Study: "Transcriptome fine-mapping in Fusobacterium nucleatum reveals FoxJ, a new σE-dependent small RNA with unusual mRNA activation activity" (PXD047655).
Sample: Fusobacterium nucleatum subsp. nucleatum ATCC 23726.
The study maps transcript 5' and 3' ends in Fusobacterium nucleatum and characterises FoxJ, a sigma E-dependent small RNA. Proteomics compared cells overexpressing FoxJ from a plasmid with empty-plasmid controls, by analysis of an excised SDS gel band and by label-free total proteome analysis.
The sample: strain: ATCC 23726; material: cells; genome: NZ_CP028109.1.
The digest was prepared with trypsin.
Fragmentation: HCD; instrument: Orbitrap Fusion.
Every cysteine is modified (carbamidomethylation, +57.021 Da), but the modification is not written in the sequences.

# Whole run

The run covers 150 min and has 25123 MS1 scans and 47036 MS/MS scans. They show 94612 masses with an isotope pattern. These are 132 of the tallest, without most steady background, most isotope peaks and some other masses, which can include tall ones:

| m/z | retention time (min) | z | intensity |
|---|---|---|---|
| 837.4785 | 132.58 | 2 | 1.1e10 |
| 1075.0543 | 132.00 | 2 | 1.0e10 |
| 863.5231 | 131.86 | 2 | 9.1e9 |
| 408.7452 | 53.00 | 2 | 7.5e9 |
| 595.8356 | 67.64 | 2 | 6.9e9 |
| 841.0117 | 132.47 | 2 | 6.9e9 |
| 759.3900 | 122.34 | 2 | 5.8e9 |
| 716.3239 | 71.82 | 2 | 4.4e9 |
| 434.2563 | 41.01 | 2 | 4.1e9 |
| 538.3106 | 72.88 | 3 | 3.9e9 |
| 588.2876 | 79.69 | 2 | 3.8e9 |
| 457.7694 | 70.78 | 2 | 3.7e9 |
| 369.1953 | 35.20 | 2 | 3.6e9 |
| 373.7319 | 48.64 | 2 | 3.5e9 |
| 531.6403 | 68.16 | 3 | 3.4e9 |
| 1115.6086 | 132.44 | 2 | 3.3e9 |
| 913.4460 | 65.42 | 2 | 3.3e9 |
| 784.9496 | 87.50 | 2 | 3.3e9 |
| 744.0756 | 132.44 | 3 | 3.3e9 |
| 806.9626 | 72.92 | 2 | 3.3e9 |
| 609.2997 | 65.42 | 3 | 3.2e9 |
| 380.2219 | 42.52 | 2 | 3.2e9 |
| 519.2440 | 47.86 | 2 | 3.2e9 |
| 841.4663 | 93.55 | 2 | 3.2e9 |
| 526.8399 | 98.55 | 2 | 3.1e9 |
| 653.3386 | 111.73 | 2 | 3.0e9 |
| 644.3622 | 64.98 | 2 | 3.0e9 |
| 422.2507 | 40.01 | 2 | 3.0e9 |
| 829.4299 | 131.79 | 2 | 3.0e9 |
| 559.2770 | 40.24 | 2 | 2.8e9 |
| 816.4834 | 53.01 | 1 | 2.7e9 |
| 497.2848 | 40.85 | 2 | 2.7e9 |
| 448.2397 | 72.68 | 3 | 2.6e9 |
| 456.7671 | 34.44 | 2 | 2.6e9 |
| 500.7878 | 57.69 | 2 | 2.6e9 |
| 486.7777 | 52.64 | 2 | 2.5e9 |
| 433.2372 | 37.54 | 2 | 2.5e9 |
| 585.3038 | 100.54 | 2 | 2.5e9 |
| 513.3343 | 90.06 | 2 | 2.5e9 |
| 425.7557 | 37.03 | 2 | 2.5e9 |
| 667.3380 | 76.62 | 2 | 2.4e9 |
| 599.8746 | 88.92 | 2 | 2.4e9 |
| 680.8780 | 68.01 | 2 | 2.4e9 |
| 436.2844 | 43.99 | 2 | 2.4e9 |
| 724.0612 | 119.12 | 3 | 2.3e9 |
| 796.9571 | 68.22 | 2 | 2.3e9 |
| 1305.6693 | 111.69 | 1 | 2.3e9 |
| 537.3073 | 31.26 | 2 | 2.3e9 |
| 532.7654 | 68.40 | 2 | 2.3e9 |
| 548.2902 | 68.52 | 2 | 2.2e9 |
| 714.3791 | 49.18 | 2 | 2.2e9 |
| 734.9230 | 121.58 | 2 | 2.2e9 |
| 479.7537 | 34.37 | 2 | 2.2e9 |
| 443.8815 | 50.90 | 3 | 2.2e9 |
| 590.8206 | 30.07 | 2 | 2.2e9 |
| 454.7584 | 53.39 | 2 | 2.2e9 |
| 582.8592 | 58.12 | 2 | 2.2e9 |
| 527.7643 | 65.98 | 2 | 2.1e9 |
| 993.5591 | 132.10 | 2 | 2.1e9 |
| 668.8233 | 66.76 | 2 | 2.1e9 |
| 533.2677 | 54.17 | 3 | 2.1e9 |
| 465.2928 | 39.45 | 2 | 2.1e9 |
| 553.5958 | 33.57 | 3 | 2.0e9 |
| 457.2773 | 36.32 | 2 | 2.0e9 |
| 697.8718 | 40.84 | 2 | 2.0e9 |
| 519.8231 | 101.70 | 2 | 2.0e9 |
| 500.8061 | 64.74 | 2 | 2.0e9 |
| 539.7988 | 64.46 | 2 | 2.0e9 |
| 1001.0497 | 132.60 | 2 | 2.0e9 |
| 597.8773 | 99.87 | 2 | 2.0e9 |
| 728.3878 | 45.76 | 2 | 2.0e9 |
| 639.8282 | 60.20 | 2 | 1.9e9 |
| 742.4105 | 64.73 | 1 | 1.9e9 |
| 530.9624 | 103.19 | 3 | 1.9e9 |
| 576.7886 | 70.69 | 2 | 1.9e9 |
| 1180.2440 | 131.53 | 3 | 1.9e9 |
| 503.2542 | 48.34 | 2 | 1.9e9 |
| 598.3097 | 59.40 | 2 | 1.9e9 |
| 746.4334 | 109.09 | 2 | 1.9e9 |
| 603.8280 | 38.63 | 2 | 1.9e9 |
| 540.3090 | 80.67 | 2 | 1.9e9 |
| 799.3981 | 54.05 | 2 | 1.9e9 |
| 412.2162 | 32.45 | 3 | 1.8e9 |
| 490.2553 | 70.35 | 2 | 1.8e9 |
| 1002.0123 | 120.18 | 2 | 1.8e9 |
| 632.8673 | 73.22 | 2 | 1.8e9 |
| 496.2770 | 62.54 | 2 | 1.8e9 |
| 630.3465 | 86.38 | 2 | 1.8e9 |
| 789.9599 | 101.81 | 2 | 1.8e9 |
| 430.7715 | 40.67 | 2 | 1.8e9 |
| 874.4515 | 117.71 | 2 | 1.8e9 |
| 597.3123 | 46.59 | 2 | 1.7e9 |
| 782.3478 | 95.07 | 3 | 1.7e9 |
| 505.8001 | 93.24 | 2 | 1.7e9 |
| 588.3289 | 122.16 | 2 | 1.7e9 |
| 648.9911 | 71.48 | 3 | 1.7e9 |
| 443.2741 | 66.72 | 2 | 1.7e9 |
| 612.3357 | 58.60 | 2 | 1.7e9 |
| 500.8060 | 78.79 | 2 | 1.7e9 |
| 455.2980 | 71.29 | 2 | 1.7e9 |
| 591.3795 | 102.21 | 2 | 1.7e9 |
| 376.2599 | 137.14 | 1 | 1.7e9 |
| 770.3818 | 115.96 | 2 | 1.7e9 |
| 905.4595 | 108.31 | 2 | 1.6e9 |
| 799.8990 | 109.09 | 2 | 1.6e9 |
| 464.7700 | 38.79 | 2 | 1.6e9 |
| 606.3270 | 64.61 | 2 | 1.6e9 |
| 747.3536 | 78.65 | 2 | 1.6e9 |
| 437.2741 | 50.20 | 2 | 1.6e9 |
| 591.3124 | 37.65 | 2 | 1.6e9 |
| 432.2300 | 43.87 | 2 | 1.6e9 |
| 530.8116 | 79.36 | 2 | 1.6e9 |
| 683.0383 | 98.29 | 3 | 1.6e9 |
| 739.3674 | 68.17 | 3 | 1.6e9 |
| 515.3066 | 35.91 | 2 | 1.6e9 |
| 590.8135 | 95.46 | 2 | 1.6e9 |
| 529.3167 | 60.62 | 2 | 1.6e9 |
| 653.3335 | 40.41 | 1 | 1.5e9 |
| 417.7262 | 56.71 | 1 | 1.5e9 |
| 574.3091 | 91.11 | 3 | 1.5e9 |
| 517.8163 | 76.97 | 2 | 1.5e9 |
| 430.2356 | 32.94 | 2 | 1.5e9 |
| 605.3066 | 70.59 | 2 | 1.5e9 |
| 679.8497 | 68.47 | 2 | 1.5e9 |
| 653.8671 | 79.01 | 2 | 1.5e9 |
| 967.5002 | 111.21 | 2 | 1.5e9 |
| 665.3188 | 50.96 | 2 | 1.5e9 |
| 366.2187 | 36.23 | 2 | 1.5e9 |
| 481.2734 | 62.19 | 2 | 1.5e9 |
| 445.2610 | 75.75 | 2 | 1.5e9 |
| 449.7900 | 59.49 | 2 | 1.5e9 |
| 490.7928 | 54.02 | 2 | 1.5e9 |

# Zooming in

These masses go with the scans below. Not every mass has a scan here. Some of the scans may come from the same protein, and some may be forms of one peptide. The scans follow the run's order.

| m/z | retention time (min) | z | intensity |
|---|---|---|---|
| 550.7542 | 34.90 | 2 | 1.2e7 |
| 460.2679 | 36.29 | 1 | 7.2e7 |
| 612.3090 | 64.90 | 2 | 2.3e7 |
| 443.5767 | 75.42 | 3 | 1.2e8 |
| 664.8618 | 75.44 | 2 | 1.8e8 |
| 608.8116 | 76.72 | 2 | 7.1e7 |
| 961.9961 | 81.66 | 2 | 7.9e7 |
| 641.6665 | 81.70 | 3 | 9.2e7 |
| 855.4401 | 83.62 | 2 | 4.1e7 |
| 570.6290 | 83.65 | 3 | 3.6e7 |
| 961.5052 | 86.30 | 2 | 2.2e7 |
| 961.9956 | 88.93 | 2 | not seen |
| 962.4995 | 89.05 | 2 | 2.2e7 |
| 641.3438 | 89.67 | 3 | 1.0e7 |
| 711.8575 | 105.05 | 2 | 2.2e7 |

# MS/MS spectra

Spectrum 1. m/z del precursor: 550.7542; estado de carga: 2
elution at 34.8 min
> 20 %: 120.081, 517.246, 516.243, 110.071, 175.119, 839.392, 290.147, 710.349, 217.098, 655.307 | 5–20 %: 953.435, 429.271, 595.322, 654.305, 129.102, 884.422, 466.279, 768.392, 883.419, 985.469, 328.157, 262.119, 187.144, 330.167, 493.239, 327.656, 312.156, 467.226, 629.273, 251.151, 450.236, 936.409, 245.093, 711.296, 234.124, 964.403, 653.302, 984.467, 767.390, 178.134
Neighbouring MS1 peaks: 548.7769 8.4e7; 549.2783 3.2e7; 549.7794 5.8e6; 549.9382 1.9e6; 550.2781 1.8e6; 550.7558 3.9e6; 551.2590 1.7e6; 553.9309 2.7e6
What it could be: {"FNEDEYRK": 0.99}
Peak identities: 120.081: F immonium | 129.102: y1-H2O | 234.124: a2 | 245.093: b2-NH3 | 262.119: b2 | 466.279: y3 | 595.322: y4 | 710.349: y5 | 839.392: y6 | 936.409: y7-NH3 | 953.435: y7

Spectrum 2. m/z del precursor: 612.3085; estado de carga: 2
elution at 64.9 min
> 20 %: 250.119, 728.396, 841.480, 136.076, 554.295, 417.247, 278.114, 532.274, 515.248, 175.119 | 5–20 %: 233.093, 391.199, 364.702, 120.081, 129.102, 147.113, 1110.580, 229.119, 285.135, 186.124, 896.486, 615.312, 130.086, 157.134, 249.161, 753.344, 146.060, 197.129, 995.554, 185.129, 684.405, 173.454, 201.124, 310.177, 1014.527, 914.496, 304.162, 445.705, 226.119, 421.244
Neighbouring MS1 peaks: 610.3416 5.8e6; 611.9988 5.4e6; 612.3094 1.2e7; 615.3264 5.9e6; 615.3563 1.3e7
What it could be: {"LAFHFEDNTK via the M+2 peak": 0.75, "anything else": 0.25}
Peak identities: 120.081: F immonium | 129.102: y1-H2O | 130.086: y1-NH3 | 147.113: y1 | 157.134: a2 | 185.129: b2 | 445.705: y7++ | 753.344: y6

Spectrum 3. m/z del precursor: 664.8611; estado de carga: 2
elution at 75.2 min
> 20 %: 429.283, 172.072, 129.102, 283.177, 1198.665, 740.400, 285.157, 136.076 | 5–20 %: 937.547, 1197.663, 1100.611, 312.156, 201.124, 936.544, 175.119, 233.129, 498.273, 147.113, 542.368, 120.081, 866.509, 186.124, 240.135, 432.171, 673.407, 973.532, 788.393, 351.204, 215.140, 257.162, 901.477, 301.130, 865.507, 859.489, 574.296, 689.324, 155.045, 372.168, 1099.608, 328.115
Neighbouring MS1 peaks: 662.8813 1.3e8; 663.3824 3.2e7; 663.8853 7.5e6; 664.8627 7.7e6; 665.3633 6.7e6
What it could be: {"GNLANWMIPGKK": 0.99}
Peak identities: 129.102: y1-H2O | 147.113: y1 | 155.045: b2-NH3 | 172.072: b2 | 257.162: a3 | 283.177: internal PGK | 285.157: b3 | 372.168: internal ANW | 429.283: y4 | 432.171: internal NWM | 542.368: y5 | 673.407: y6 | 859.489: y7 | 973.532: y8

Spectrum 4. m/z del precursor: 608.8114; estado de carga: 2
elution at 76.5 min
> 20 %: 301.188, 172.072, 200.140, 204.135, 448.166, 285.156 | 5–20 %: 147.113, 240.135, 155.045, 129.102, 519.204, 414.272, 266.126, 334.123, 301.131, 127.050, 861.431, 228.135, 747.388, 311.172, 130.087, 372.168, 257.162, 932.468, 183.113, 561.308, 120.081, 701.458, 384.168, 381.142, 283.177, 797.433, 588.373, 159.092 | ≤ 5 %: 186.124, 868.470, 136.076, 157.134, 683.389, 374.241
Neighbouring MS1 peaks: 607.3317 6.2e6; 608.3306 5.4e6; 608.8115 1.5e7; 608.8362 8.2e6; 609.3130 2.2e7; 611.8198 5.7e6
Against scan 3, this peptide measures about 112.10 Da lighter. Recurring here: scan 3's b2, b3 and y1. Shifted by that mass: scan 3's y6 to 561.308 (y5 here), y7 to 747.388 (y6 here), y8 to 861.431 (y7 here).
What it could be: {"GNLANWM[Oxidation]IPGK": 0.99}
Peak identities: 129.102: y1-H2O | 130.087: y1-NH3 | 147.113: y1 | 155.045: b2-NH3 | 159.092: W immonium | 172.072: b2 | 186.124: y2-H2O | 200.140: internal NL-CO | 204.135: y2 | 228.135: internal NL | 257.162: a3 | 283.177: y3-H2O | 285.156: b3 | 301.131: internal NW | 301.188: y3 | 334.123: internal WM[Oxidation] | 372.168: internal ANW | 414.272: y4 | 448.166: internal NWM[Oxidation] | 519.204: internal ANWM[Oxidation] | 561.308: y5 | 683.389: y6-CH4SO | 747.388: y6 | 797.433: y7-CH4SO | 861.431: y7 | 868.470: y8-CH4SO | 932.468: y8

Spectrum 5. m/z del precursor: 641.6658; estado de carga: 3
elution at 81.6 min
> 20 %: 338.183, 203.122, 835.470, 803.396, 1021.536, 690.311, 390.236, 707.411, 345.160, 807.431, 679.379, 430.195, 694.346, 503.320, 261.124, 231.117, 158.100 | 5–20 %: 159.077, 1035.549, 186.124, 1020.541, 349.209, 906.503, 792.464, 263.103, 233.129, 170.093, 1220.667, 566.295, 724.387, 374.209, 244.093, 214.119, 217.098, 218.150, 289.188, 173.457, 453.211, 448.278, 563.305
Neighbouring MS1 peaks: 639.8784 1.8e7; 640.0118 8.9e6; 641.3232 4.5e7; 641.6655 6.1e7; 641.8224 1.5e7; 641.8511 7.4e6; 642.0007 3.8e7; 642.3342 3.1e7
What it could be: {"GKEDPYLVN[Deamidated]AGAGFITAAK": 0.98}
Peak identities: 186.124: b2 | 218.150: y2 | 244.093: internal N[Deamidated]AG | 289.188: y3 | 374.209: internal PYL | 390.236: y4 | 430.195: b4 | 503.320: y5 | 690.311: b6 | 707.411: y7 | 803.396: b7 | 835.470: y9 | 906.503: y10 | 1021.536: y11

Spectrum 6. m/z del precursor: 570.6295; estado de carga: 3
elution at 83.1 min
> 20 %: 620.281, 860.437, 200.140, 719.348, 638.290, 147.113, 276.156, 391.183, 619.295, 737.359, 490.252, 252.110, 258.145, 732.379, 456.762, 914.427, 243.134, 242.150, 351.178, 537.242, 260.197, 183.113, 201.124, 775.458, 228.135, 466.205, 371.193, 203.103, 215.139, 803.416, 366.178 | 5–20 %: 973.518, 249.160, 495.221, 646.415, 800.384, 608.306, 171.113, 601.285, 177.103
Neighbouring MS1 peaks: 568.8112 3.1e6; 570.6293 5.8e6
What it could be: {"GGHVDATVLGALEVDEK": 0.99}
Peak identities: 147.113: y1 | 171.113: internal LG | 183.113: internal TV-H2O | 201.124: internal TV | 215.139: internal LE-CO | 242.150: internal LGA | 243.134: internal LE | 252.110: b3 | 258.145: y2-H2O | 276.156: y2 | 351.178: b4 | 371.193: internal GALE | 391.183: y3 | 466.205: b5 | 490.252: y4 | 537.242: b6 | 601.285: y5-H2O | 619.295: y5 | 620.281: b7-H2O | 638.290: b7 | 719.348: b8-H2O | 732.379: y6 | 737.359: b8 | 803.416: y7 | 860.437: y8 | 973.518: y9

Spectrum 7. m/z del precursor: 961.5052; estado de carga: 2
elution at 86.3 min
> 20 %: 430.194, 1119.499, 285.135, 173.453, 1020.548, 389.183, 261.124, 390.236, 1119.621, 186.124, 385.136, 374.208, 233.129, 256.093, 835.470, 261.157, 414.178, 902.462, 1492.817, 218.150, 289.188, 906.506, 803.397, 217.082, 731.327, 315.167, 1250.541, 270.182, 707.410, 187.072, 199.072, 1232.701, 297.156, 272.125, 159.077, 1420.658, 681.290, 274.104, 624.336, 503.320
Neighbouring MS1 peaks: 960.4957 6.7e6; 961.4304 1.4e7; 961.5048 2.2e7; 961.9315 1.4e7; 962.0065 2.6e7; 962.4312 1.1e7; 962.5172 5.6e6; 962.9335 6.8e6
Against scan 5, the neutral mass is about 0.98 Da lighter. Recurring here: scan 5's b7, y2, y3, y4, y5, y7, y9 and y10. Shifted by that mass: that scan's y11 to 1020.548.
What it could be: {"GKEDPYLVNAGAGFITAAK": 0.99}
Peak identities: 186.124: b2 | 218.150: y2 | 233.129: internal PY-CO | 261.124: internal PY | 289.188: y3 | 297.156: b3-H2O | 315.167: b3 | 374.208: internal PYL | 390.236: y4 | 430.194: b4 | 503.320: y5 | 707.410: y7 | 803.397: b7 | 835.470: y9 | 902.462: b8 | 906.506: y10 | 1020.548: y11 | 1119.621: y12 | 1232.701: y13 | 1492.817: y15
Probable second peptide in the scan: DASEVGLMPYQYEYEK (2+, m/z 961.43): 187.072: b2 | 274.104: b3 | 731.327: y5 | 1119.499: y8 | 1250.541: y9 | 1420.658: y11

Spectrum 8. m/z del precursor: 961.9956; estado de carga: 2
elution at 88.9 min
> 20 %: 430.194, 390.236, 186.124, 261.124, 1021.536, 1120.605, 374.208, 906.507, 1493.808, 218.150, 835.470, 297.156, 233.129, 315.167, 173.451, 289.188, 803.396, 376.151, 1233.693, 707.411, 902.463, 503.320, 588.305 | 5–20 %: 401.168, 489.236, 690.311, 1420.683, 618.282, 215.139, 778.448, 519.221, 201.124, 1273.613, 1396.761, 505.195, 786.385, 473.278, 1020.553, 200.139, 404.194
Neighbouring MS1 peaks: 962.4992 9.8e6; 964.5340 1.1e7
The same neutral mass as scan 5, in a different charge state, but 7 min later. The peaks in common include that scan's y2, y3, y4, y5, y7, y9, y10 and y11.
What it could be: {"GKEDPYLVN[Deamidated]AGAGFITAAK": 0.99}
Peak identities: 186.124: b2 | 200.139: y2-H2O | 201.124: y2-NH3 | 215.139: internal IT | 218.150: y2 | 233.129: internal PY-CO | 261.124: internal PY | 289.188: y3 | 297.156: b3-H2O | 315.167: b3 | 374.208: internal PYL | 376.151: internal DPY | 390.236: y4 | 430.194: b4 | 473.278: internal PYLV | 489.236: internal DPYL | 503.320: y5 | 505.195: internal EDPY | 588.305: internal PYLVN[Deamidated] | 690.311: b6 | 707.411: y7 | 778.448: y8 | 803.396: b7 | 835.470: y9 | 902.463: b8 | 906.507: y10 | 1021.536: y11 | 1120.605: y12 | 1233.693: y13 | 1273.613: b13 | 1396.761: y14 | 1420.683: b14 | 1493.808: y15

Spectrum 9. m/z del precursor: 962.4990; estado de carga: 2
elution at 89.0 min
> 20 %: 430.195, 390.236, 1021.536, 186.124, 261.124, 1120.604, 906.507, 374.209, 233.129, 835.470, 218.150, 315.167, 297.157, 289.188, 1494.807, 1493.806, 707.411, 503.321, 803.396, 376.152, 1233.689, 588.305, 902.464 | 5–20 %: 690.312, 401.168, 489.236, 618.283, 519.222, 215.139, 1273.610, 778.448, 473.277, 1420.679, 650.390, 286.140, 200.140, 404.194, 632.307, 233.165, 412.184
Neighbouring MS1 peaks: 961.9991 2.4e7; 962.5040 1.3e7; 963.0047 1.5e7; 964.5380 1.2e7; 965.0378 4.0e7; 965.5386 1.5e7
What it could be: {"GKEDPYLVNAGGGYITAAK": 0.99}
Peak identities: 186.124: b2 | 200.140: y2-H2O | 215.139: internal IT | 218.150: y2 | 233.129: internal PY-CO | 261.124: internal PY | 289.188: y3 | 297.157: b3-H2O | 315.167: b3 | 374.209: internal PYL | 376.152: internal DPY | 390.236: y4 | 412.184: b4-H2O | 430.195: b4 | 473.277: internal PYLV | 489.236: internal DPYL | 503.321: y5 | 690.312: b6 | 803.396: b7 | 902.464: b8 | 1494.807: y15

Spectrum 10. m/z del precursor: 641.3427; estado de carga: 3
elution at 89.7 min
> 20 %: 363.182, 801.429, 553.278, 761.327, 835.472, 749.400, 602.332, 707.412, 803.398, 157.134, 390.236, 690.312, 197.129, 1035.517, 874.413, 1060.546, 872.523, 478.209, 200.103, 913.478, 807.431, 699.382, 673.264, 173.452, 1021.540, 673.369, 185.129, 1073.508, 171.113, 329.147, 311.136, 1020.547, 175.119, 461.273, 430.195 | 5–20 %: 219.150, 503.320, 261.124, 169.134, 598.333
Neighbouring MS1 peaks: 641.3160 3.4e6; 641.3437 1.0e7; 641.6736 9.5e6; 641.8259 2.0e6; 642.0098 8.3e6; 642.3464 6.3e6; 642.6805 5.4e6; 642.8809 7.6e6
Same neutral mass as scan 7, in a different charge state, but 3 min later. Recurring here: that scan's b4, b7, y4, y5, y7, y9 and y11.
What it could be: {"GKEDPYLVNAGAGFITAAK": 0.90}
Peak identities: 200.103: internal AGA | 390.236: y4 | 430.195: b4 | 503.320: y5 | 690.312: b6 | 707.412: y7 | 803.398: b7 | 835.472: y9 | 1020.547: y11

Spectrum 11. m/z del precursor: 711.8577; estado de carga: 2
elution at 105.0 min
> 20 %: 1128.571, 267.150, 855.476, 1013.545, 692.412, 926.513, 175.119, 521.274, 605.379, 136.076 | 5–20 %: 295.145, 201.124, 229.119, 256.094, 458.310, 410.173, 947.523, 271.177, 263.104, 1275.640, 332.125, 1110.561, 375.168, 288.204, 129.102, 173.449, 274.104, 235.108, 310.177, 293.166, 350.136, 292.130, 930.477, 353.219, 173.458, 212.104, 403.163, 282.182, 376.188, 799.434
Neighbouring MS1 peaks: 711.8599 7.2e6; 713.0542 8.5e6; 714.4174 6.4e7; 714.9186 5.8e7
What it could be: {"FFDSAYSFGIIR": 0.99}
Peak identities: 136.076: Y immonium | 175.119: y1 | 235.108: internal AY | 256.094: internal DSA-H2O | 263.104: internal FD | 267.150: a2 | 271.177: y2-NH3 | 274.104: internal DSA | 288.204: y2 | 292.130: internal SFG | 295.145: b2 | 332.125: internal FDS-H2O | 350.136: internal FDS | 410.173: b3 | 458.310: y4 | 605.379: y5 | 692.412: y6 | 855.476: y7 | 926.513: y8 | 1013.545: y9 | 1110.561: y10-H2O | 1128.571: y10 | 1275.640: y11

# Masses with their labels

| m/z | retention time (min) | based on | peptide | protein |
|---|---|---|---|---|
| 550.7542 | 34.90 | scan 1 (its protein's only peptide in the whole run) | FNEDEYRK | SIS domain protein (D5RAN4) (rests on one peptide) |
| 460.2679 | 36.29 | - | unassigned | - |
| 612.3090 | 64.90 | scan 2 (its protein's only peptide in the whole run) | LAFHFEDNTK via the M+2 peak (uncertain) | SIS domain protein (D5RAN4), if the peptide is right (rests on one peptide) |
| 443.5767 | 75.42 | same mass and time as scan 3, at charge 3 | GNLANWMIPGKK | dxnH2 |
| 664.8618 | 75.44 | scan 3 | GNLANWMIPGKK | dxnH2 |
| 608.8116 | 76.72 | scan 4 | GNLANWM[Oxidation]IPGK | dxnH2 |
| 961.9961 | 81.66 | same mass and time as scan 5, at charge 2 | GKEDPYLVN[Deamidated]AGAGFITAAK | dxnH2 |
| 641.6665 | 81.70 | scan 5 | GKEDPYLVN[Deamidated]AGAGFITAAK | dxnH2 |
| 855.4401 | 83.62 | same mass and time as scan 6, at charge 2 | GGHVDATVLGALEVDEK | dxnH2 |
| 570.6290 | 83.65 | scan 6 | GGHVDATVLGALEVDEK | dxnH2 |
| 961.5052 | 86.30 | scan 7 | GKEDPYLVNAGAGFITAAK | dxnH2 |
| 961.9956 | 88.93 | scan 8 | GKEDPYLVN[Deamidated]AGAGFITAAK | dxnH2 |
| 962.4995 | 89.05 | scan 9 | GKEDPYLVNAGGGYITAAK | a variant or close relative of dxnH2 |
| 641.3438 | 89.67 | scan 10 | GKEDPYLVNAGAGFITAAK | dxnH2 |
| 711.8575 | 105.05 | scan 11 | FFDSAYSFGIIR | dxnH2 |

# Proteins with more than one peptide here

- Scans 3, 4, 5, 6, 7, 8, 9, 10 and 11: 6 peptides of 3-oxoacid CoA-transferase, B subunit (dxnH2, D5RCS1) or of its close relatives.